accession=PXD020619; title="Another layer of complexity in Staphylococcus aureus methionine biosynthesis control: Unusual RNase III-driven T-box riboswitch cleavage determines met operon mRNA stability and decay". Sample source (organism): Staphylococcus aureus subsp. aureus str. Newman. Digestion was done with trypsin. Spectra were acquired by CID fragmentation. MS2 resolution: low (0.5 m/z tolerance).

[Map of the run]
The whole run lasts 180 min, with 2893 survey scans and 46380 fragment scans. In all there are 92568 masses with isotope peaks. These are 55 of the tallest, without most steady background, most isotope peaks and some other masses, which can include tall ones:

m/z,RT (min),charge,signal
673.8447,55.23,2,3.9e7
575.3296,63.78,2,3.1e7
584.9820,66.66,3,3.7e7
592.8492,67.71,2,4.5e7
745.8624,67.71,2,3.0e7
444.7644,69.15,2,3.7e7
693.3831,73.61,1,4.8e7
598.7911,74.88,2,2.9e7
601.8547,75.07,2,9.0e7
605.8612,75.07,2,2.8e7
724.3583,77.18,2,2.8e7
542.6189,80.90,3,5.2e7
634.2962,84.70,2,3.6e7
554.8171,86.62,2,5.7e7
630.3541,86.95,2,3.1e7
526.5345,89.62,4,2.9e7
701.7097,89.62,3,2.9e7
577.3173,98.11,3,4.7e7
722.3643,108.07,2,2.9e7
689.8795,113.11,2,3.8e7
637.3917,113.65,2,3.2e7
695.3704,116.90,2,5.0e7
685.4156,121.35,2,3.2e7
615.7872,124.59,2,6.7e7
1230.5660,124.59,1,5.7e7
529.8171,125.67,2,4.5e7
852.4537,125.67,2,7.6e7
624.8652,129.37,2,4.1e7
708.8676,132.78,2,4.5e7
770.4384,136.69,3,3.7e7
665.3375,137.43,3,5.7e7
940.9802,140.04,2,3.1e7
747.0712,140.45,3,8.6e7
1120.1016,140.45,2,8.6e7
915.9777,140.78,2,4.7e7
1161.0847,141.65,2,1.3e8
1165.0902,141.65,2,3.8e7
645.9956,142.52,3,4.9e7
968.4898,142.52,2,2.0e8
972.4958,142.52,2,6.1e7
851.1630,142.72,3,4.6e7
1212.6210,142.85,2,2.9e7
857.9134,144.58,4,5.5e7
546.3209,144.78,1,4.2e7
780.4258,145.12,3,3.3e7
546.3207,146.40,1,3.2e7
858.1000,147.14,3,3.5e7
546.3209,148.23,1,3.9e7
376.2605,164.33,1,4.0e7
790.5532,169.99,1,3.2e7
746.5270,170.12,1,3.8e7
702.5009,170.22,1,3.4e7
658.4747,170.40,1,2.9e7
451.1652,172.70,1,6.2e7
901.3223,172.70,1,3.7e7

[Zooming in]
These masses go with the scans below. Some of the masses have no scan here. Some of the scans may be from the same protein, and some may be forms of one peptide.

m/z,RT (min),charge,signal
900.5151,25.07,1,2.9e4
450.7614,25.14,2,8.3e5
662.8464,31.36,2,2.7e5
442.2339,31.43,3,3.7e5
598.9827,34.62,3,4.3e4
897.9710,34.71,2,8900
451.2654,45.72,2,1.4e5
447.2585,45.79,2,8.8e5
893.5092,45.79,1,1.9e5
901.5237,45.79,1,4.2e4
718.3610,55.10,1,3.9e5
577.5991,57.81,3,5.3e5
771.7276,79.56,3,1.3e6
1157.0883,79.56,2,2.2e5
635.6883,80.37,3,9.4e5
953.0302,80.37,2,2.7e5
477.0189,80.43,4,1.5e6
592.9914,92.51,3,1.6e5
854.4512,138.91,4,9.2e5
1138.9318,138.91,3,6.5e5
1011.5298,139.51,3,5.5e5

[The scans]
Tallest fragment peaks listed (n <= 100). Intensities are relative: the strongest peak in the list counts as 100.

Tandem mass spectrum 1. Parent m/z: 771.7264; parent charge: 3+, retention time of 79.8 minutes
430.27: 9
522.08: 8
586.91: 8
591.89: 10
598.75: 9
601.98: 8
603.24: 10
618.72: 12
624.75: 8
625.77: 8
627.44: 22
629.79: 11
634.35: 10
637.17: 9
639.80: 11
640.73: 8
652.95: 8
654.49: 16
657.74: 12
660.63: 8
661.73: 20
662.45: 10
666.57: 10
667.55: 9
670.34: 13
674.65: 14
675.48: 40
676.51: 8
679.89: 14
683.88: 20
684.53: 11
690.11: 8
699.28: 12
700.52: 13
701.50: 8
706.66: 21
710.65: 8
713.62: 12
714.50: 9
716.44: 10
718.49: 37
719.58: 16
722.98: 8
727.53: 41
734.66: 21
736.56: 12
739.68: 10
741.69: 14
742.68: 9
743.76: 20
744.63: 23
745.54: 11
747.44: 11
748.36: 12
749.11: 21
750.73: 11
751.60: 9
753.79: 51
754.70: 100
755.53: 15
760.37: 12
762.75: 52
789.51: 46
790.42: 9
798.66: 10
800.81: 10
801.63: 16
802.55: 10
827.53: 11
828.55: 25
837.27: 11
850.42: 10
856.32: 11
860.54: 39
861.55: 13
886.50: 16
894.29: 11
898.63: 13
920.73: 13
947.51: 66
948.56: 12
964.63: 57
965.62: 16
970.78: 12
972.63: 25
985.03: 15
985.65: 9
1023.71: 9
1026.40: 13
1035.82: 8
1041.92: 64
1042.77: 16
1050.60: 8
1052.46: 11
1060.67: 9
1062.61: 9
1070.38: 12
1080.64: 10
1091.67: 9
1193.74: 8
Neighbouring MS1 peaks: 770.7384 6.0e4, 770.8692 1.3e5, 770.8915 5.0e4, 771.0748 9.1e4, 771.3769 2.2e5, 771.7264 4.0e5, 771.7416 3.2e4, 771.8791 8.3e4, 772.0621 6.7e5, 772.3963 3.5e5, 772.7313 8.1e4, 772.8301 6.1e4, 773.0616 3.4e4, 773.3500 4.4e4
Candidate peptides:
- VENKNEIAQVGAISAADEEIGR | confident, 99%
Source protein: Chaperonin GroEL (groEL, A6QIM7)
Fragment annotation:
m/z 591.89: b11++
m/z 627.44: b12++
m/z 718.49: y6+
m/z 719.58: y6+ M+1
m/z 727.53: b14++
m/z 762.75: b15++
m/z 789.51: y7+
m/z 790.42: y7+ M+1
m/z 798.66: b16++
m/z 800.81: y16++
m/z 827.53: b7+
m/z 856.32: b17++ or y17-H2O++
m/z 860.54: y8+
m/z 861.55: y8+ M+1
m/z 898.63: b8+
m/z 920.73: b18++
m/z 947.51: y9+
m/z 948.56: y9+ M+1
m/z 1041.92: b20++
m/z 1060.67: y10+
m/z 1070.38: b21++

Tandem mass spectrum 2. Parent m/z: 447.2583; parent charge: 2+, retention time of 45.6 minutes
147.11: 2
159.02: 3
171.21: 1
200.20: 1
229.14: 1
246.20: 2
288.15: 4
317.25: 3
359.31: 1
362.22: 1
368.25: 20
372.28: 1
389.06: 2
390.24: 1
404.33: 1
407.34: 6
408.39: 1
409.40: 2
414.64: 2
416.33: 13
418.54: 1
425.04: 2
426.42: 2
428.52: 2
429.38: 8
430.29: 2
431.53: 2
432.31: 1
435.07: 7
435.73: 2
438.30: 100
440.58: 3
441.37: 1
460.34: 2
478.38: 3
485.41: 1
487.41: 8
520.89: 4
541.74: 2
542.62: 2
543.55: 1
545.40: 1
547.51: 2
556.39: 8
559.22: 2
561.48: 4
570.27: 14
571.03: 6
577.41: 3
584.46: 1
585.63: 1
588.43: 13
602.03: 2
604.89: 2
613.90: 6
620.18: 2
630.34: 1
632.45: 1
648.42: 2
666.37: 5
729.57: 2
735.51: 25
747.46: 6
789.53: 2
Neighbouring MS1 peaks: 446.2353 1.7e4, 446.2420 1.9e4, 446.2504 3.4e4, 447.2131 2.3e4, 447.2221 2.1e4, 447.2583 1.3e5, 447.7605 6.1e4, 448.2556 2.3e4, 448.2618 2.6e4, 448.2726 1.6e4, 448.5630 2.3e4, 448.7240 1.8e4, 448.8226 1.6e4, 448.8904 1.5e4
Candidate peptides:
- GTFTAVAVK | confident, 99%
Source protein: Chaperonin GroEL (groEL, A6QIM7)
Fragment annotation:
m/z 159.02: b2+
m/z 246.20: y2+
m/z 288.15: b3-H2O+
m/z 317.25: y3+
m/z 368.25: y7++
m/z 407.34: b4+
m/z 408.39: b4+ M+1
m/z 416.33: y4+
m/z 438.30: precursor-H2O++
m/z 478.38: b5+
m/z 487.41: y5+
m/z 577.41: b6+
m/z 588.43: y6+
m/z 648.42: b7+
m/z 729.57: b8-H2O+
m/z 735.51: y7+
m/z 747.46: b8+

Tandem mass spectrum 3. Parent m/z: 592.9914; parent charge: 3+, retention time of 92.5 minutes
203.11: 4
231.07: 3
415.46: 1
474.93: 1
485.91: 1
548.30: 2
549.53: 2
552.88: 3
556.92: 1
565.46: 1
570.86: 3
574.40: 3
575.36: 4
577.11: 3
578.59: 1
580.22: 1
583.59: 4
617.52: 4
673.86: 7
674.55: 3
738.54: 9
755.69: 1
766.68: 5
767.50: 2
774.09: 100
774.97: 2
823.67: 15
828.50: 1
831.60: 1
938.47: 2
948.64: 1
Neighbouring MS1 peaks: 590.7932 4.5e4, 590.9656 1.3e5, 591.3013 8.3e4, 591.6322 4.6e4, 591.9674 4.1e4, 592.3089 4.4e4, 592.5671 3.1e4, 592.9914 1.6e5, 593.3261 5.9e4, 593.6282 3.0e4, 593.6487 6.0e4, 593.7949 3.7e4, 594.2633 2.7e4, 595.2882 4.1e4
Candidate peptides:
- MVAELERPYILVTDK | confident, 99%
Source protein: Chaperonin GroEL (groEL, A6QIM7)
Fragment annotation:
m/z 203.11: a2+
m/z 231.07: b2+
m/z 552.88: y9++
m/z 575.36: y5+
m/z 617.52: y10++
m/z 673.86: y11++
m/z 738.54: y12++
m/z 774.09: y13++
m/z 823.67: y14++

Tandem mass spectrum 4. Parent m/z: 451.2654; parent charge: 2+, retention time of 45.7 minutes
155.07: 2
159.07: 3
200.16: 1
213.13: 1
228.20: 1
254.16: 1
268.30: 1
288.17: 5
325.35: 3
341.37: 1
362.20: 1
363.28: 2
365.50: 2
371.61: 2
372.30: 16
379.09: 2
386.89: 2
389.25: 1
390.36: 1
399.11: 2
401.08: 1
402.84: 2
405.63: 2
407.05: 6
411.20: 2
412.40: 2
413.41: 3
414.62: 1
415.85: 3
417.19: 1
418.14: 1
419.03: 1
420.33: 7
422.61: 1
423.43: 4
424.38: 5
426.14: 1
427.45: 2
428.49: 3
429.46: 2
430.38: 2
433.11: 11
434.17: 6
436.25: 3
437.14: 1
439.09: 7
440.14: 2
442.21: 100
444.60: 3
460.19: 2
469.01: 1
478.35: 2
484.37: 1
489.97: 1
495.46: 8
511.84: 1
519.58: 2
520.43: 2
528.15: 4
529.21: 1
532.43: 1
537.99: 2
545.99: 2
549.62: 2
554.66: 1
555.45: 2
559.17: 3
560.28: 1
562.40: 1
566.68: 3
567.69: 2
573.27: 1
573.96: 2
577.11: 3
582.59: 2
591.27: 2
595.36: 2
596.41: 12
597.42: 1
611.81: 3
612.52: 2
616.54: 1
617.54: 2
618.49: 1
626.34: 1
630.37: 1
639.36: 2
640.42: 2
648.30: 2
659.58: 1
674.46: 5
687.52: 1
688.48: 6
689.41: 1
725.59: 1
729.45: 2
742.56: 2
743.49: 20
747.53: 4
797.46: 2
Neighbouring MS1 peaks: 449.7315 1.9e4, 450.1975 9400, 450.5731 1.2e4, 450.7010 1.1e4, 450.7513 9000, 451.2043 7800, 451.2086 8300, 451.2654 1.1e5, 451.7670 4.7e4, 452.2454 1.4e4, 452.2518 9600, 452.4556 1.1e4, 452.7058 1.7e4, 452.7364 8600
Relative to scan 2, the neutral mass is about 8.01 Da heavier. Shared peaks include scan 2's b2+ and b8+. Moved by the same mass: that scan's y3+ to 325.35, y4+ to 424.38, y5+ to 495.46, y6+ to 596.41, y7+ to 743.49.
Candidate peptides:
- GTFTAVAVK[Label:13C(6)15N(2)] | confident, 99%
Source protein: Chaperonin GroEL (groEL, A6QIM7)
Fragment annotation:
m/z 159.07: b2+
m/z 288.17: b3-H2O+
m/z 325.35: y3+
m/z 372.30: y7++
m/z 424.38: y4+
m/z 442.21: precursor-H2O++
m/z 495.46: y5+
m/z 596.41: y6+
m/z 597.42: y6+ M+1
m/z 743.49: y7+
m/z 747.53: b8+

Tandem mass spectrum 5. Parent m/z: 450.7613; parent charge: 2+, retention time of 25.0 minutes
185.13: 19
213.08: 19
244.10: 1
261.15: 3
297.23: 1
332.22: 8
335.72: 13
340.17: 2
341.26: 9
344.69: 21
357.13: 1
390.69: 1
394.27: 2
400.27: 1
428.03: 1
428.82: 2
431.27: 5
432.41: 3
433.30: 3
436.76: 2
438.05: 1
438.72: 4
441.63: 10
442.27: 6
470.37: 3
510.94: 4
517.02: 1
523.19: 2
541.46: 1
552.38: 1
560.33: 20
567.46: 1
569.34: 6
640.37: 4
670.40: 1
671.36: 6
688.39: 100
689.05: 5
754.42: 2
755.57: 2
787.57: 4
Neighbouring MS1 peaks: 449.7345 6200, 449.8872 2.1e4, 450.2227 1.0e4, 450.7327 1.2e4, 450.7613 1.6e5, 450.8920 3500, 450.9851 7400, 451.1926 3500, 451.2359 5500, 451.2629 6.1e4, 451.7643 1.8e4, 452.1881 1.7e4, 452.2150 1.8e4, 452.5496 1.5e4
Candidate peptides:
- LVQEVANK | confident, 99%
Source protein: Chaperonin GroEL (groEL, A6QIM7)
Fragment annotation:
m/z 185.13: a2+
m/z 213.08: b2+
m/z 261.15: y2+
m/z 332.22: y3+
m/z 335.72: y6-H2O++
m/z 341.26: b3+
m/z 344.69: y6++
m/z 394.27: y7++
m/z 431.27: y4+
m/z 441.63: precursor-H2O++
m/z 470.37: b4+
m/z 560.33: y5+
m/z 569.34: b5+
m/z 640.37: b6+
m/z 671.36: y6-NH3+
m/z 688.39: y6+
m/z 754.42: b7+
m/z 787.57: y7+

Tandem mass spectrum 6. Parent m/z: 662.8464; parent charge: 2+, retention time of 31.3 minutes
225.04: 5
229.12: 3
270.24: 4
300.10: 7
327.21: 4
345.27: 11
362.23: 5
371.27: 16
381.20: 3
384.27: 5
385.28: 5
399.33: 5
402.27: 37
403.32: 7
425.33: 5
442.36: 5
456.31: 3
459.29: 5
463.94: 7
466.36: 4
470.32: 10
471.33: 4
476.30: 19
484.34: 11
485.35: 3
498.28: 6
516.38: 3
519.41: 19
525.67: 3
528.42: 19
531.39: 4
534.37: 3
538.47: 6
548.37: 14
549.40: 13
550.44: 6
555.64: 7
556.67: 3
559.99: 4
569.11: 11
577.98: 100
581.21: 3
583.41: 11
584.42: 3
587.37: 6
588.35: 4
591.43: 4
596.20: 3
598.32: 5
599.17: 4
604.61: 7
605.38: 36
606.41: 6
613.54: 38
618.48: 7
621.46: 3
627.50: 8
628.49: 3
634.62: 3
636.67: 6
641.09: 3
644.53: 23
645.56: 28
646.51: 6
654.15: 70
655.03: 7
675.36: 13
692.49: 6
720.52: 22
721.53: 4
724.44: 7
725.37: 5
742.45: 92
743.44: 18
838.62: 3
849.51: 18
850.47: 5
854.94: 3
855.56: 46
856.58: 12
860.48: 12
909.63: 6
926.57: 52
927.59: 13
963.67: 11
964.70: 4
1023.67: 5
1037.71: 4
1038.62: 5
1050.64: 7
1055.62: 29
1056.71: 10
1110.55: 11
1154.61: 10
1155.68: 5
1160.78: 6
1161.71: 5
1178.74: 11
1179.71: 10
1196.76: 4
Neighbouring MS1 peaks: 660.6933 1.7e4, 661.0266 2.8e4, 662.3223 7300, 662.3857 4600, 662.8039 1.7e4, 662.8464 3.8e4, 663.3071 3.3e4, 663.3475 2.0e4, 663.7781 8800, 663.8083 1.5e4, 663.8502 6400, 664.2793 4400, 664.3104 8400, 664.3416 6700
Candidate peptides:
- VAVEALHENSQK | confident, 99%
Source protein: Chaperonin GroEL (groEL, A6QIM7)
Fragment annotation:
m/z 270.24: b3+
m/z 345.27: y3-NH3+
m/z 362.23: y3+
m/z 371.27: a4+
m/z 399.33: b4+
m/z 442.36: a5+
m/z 459.29: y4-NH3+
m/z 470.32: b5+
m/z 471.33: b5+ M+1
m/z 476.30: y4+
m/z 519.41: y9-H2O++
m/z 528.42: y9++
m/z 569.11: y10-H2O++
m/z 577.98: y10++
m/z 583.41: b6+
m/z 584.42: b6+ M+1
m/z 587.37: y5-H2O+
m/z 605.38: y5+
m/z 606.41: y5+ M+1
m/z 613.54: y11++
m/z 654.15: precursor-H2O++
m/z 692.49: a7+
m/z 720.52: b7+
m/z 721.53: b7+ M+1
m/z 724.44: y6-H2O+
m/z 742.45: y6+
m/z 743.44: y6+ M+1
m/z 849.51: b8+
m/z 850.47: b8+ M+1
m/z 855.56: y7+
m/z 856.58: y7+ M+1
m/z 909.63: y8-NH3+
m/z 926.57: y8+
m/z 927.59: y8+ M+1
m/z 963.67: b9+
m/z 964.70: b9+ M+1
m/z 1038.62: y9-NH3+
m/z 1050.64: b10+
m/z 1055.62: y9+
m/z 1056.71: y9+ M+1
m/z 1154.61: y10+
m/z 1155.68: y10+ M+1
m/z 1178.74: b11+

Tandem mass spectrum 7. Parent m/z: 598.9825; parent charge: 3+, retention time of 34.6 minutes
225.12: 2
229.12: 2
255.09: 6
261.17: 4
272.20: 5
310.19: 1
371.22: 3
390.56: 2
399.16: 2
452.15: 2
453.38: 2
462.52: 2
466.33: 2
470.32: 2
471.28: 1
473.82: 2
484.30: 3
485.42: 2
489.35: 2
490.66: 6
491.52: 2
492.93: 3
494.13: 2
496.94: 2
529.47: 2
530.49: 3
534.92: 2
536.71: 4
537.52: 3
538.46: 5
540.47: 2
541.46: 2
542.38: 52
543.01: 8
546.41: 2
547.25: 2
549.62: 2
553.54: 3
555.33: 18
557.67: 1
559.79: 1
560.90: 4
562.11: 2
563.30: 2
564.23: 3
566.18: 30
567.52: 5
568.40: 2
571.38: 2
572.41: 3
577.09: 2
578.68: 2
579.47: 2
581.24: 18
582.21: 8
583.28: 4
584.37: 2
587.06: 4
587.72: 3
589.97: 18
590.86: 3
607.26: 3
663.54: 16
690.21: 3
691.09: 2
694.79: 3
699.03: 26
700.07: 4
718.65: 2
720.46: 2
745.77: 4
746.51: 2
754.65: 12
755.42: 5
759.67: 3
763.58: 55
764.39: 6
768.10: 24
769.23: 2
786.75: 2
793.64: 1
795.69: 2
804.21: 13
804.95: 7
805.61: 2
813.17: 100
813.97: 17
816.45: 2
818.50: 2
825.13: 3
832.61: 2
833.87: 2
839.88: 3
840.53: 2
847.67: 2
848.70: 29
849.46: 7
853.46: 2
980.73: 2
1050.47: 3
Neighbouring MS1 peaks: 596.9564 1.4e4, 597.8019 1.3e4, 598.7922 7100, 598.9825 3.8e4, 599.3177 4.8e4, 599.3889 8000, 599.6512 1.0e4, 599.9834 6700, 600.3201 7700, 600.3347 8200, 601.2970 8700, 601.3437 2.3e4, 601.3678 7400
Relative to scan 6, this peptide measures about 470.25 Da heavier. The peaks in common include that scan's b4+ and b10+. Moved by the same mass, divided by the ion's charge: that scan's y9++ to 763.58 (y13++ here), y10++ to 813.17 (y14++ here), y11++ to 848.70 (y15++ here).
Candidate peptides:
- VAVEALHENSQKVENK | confident, 99%
Source protein: Chaperonin GroEL (groEL, A6QIM7)
Fragment annotation:
m/z 261.17: y2+
m/z 399.16: b4+
m/z 538.46: y9++
m/z 542.38: y14+++
m/z 555.33: a6+
m/z 566.18: y15+++
m/z 581.24: b11-NH3++ or b11-H2O++
m/z 589.97: b11++
m/z 663.54: y11++
m/z 699.03: y12++
m/z 754.65: y13-H2O++
m/z 763.58: y13++
m/z 768.10: b14++
m/z 804.21: y14-H2O++ or y14-NH3++
m/z 813.17: y14++
m/z 825.13: b15++
m/z 848.70: y15++
m/z 1050.47: b10+

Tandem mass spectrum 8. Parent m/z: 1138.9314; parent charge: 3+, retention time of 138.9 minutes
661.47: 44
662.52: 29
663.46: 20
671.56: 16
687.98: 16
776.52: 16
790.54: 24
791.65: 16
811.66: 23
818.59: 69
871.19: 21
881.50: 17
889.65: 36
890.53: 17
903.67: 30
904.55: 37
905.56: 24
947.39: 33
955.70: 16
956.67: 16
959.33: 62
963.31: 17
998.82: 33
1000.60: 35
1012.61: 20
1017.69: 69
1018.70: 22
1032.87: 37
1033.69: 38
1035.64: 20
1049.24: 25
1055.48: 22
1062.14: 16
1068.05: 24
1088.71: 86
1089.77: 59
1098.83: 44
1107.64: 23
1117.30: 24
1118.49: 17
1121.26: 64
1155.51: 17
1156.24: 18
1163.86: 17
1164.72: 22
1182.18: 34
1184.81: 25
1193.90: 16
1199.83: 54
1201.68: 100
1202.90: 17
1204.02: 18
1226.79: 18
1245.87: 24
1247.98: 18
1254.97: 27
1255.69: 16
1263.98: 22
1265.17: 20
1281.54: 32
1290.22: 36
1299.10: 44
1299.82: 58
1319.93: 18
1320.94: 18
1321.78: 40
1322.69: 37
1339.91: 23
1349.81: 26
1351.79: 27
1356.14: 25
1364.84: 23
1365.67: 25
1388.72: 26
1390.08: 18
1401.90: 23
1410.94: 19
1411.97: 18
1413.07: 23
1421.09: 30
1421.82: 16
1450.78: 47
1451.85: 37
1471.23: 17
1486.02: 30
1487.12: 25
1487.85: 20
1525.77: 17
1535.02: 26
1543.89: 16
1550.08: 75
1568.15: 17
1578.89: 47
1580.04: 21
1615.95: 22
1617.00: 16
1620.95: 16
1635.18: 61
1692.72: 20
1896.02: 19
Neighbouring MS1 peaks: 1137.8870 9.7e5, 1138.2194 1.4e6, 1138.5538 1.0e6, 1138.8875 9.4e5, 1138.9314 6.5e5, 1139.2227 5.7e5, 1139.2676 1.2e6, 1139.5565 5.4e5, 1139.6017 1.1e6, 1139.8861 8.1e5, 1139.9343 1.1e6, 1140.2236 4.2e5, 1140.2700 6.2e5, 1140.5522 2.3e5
Candidate peptides:
- LVQEVANKTNEIAGDGTTTATVLAQAMIQEGLK | probable, 90%
Source protein: Chaperonin GroEL (groEL, A6QIM7)
Fragment annotation:
m/z 811.66: b16-H2O++
m/z 818.59: y7+
m/z 871.19: b17++
m/z 889.65: y8+
m/z 890.53: y8+ M+1
m/z 955.70: a9+
m/z 998.82: b20-H2O++
m/z 1017.69: y9+
m/z 1018.70: y9+ M+1
m/z 1049.24: b21-H2O++
m/z 1088.71: y10+
m/z 1089.77: y10+ M+1
m/z 1098.83: b22-H2O++
m/z 1107.64: b22++
m/z 1184.81: y11-NH3+
m/z 1199.83: b24++
m/z 1201.68: y11+
m/z 1226.79: b11+
m/z 1263.98: b25++
m/z 1299.10: b26++
m/z 1339.91: b12+
m/z 1364.84: b27++
m/z 1401.90: y13+
m/z 1410.94: b13+
m/z 1411.97: b13+ M+1
m/z 1550.08: b30++
m/z 1635.18: b32++

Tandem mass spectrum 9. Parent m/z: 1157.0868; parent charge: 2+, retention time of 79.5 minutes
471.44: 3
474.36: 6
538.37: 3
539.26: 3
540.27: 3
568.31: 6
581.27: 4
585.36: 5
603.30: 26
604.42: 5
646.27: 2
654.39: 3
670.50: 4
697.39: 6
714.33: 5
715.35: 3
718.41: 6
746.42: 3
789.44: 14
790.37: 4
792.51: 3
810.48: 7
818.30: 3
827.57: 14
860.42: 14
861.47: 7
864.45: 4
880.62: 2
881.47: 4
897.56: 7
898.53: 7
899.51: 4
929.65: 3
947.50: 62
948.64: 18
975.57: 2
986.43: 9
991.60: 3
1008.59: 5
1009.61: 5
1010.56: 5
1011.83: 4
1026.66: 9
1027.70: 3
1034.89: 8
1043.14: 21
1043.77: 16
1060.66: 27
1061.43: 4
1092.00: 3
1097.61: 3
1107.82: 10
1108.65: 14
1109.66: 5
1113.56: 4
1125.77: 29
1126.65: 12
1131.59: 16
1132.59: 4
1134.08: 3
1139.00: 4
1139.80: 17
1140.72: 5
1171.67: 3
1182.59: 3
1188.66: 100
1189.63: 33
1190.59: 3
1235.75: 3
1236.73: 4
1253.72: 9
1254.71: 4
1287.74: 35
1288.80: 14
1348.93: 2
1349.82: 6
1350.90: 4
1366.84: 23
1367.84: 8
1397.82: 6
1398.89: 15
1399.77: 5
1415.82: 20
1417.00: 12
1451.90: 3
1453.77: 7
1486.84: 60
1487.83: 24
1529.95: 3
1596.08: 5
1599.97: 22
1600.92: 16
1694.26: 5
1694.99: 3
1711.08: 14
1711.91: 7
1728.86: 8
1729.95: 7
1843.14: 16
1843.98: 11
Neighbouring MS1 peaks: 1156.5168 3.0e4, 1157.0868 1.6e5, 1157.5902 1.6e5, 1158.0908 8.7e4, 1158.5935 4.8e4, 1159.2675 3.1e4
Same neutral mass as scan 1, in a different charge state and at about the same time. Recurring here: that scan's b7+, b8+, y6+, y7+, y8+, y9+ and y10+.
Candidate peptides:
- VENKNEIAQVGAISAADEEIGR | confident, 99%
Source protein: Chaperonin GroEL (groEL, A6QIM7)
Fragment annotation:
m/z 471.44: b4+
m/z 474.36: y4+
m/z 568.31: b5-NH3+
m/z 603.30: y5+
m/z 604.42: y5+ M+1
m/z 697.39: b6-NH3+
m/z 714.33: b6+
m/z 715.35: b6+ M+1
m/z 718.41: y6+
m/z 789.44: y7+
m/z 790.37: y7+ M+1
m/z 810.48: b7-NH3+
m/z 827.57: b7+
m/z 860.42: y8+
m/z 861.47: y8+ M+1
m/z 880.62: b8-H2O+
m/z 881.47: b8-NH3+
m/z 898.53: b8+
m/z 899.51: b8+ M+1
m/z 947.50: y9+
m/z 948.64: y9+ M+1
m/z 986.43: y19++
m/z 1008.59: b9-H2O+
m/z 1026.66: b9+
m/z 1027.70: b9+ M+1
m/z 1043.14: y20++
m/z 1060.66: y10+
m/z 1097.61: a10+
m/z 1107.82: y21++ or b10-H2O+
m/z 1108.65: b10-NH3+
m/z 1109.66: b10-NH3+ M+1
m/z 1113.56: y11-H2O+
m/z 1125.77: b10+
m/z 1126.65: b10+ M+1
m/z 1131.59: y11+
m/z 1132.59: y11+ M+1
m/z 1171.67: y12-NH3+
m/z 1182.59: b11+
m/z 1188.66: y12+
m/z 1189.63: y12+ M+1
m/z 1235.75: b12-H2O+
m/z 1236.73: b12-NH3+
m/z 1253.72: b12+
m/z 1254.71: b12+ M+1
m/z 1287.74: y13+
m/z 1288.80: y13+ M+1
m/z 1349.82: b13-NH3+
m/z 1350.90: b13-NH3+ M+1
m/z 1366.84: b13+
m/z 1367.84: b13+ M+1
m/z 1397.82: y14-H2O+
m/z 1415.82: y14+
m/z 1417.00: y14+ M+1
m/z 1453.77: b14+
m/z 1486.84: y15+
m/z 1487.83: y15+ M+1
m/z 1596.08: b16+
m/z 1599.97: y16+
m/z 1600.92: y16+ M+1
m/z 1711.08: b17+
m/z 1843.14: y18+
m/z 1843.98: y18+ M+1

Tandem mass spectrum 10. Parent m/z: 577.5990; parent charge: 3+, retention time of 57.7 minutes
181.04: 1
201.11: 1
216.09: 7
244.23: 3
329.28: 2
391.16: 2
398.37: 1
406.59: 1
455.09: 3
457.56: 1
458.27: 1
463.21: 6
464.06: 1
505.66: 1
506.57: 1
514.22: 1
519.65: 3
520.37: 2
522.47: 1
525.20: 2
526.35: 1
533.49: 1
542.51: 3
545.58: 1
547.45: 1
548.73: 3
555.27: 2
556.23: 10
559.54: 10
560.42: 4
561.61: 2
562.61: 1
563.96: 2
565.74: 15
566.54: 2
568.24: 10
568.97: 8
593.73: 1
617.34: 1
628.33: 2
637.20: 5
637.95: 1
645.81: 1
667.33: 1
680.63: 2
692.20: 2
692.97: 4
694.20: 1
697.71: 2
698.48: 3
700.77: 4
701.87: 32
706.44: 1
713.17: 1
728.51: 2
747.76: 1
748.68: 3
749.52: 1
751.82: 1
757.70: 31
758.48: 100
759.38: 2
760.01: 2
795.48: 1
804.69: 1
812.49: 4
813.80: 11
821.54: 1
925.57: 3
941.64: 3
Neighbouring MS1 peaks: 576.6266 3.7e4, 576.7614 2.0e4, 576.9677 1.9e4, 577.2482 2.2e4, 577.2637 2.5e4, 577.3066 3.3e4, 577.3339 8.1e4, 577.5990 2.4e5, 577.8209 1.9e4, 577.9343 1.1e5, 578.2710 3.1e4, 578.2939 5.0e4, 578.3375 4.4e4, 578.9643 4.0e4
Candidate peptides:
- SQIEETESDFDR[Label:13C(6)15N(4)]EK[Label:13C(6)15N(2)] | likely, 70%
- other | unlikely, 30%
Source protein: Chaperonin GroEL (groEL, A6QIM7), if the peptide is right
Fragment annotation:
m/z 216.09: b2+
m/z 548.73: y13+++
m/z 637.20: y10++
m/z 692.97: y11-H2O++
m/z 701.87: y11++
m/z 758.48: y12++
m/z 813.80: y13-H2O++ or y13-NH3++

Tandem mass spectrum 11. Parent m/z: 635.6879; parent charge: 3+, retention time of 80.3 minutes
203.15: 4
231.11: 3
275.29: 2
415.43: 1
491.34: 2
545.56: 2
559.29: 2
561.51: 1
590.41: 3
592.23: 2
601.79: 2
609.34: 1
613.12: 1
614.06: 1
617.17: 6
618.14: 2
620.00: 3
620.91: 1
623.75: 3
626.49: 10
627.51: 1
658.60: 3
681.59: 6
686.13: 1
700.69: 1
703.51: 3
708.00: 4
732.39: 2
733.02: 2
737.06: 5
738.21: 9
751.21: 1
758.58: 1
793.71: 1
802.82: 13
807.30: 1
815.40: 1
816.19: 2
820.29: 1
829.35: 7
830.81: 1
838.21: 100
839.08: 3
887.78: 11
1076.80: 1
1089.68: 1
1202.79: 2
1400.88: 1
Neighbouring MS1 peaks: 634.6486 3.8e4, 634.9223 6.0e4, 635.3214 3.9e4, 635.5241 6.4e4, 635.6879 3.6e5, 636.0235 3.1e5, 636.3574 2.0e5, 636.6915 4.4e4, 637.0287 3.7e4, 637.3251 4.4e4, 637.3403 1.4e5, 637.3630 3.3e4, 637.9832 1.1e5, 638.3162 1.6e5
Compared with scan 3, this peptide measures about 128.09 Da heavier. Shared peaks include that scan's b2+. Moved by the same mass, divided by the ion's charge: that scan's y5+ to 703.51 (y6+ here), y9++ to 617.17 (y10++ here), y10++ to 681.59 (y11++ here), y11++ to 738.21 (y12++ here), y12++ to 802.82 (y13++ here).
Candidate peptides:
- MVAELERPYILVTDKK | confident, 99%
Source protein: Chaperonin GroEL (groEL, A6QIM7)
Fragment annotation:
m/z 203.15: a2+
m/z 231.11: b2+
m/z 559.29: y14+++
m/z 590.41: y5+
m/z 592.23: y15+++
m/z 617.17: y10++
m/z 658.60: b11++
m/z 681.59: y11++
m/z 703.51: y6+
m/z 708.00: b12++
m/z 738.21: y12++
m/z 802.82: y13++
m/z 816.19: b14++
m/z 838.21: y14++
m/z 887.78: y15++

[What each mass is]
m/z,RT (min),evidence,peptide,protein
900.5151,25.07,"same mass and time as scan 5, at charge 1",LVQEVANK,groEL
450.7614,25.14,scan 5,LVQEVANK,groEL
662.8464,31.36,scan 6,VAVEALHENSQK,groEL
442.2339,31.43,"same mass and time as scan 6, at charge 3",VAVEALHENSQK,groEL
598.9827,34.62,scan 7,VAVEALHENSQKVENK,groEL
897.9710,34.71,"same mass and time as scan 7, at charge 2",VAVEALHENSQKVENK,groEL
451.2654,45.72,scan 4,GTFTAVAVK[Label:13C(6)15N(2)],groEL
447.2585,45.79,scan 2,GTFTAVAVK,groEL
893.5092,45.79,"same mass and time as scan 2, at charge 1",GTFTAVAVK,groEL
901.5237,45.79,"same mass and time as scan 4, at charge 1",GTFTAVAVK[Label:13C(6)15N(2)],groEL
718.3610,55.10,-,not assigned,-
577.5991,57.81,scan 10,SQIEETESDFDR[Label:13C(6)15N(4)]EK[Label:13C(6)15N(2)] (uncertain),"groEL, if the peptide is right"
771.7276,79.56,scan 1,VENKNEIAQVGAISAADEEIGR,groEL
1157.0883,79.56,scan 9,VENKNEIAQVGAISAADEEIGR,groEL
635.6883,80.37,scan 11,MVAELERPYILVTDKK,groEL
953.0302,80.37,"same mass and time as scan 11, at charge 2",MVAELERPYILVTDKK,groEL
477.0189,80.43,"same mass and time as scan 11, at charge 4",MVAELERPYILVTDKK,groEL
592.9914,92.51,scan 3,MVAELERPYILVTDK,groEL
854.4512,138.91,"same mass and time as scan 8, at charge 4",LVQEVANKTNEIAGDGTTTATVLAQAMIQEGLK,groEL
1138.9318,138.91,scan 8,LVQEVANKTNEIAGDGTTTATVLAQAMIQEGLK,groEL
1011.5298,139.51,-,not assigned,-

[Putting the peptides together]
- Scans 1, 2, 3, 4, 5, 6, 7, 8, 9 and 11: 8 peptides of Chaperonin GroEL (groEL, A6QIM7). These scans cover residues 72-104, 125-158, 209-224 and 267-275 of its 538 residues. Scan 10 may belong here too.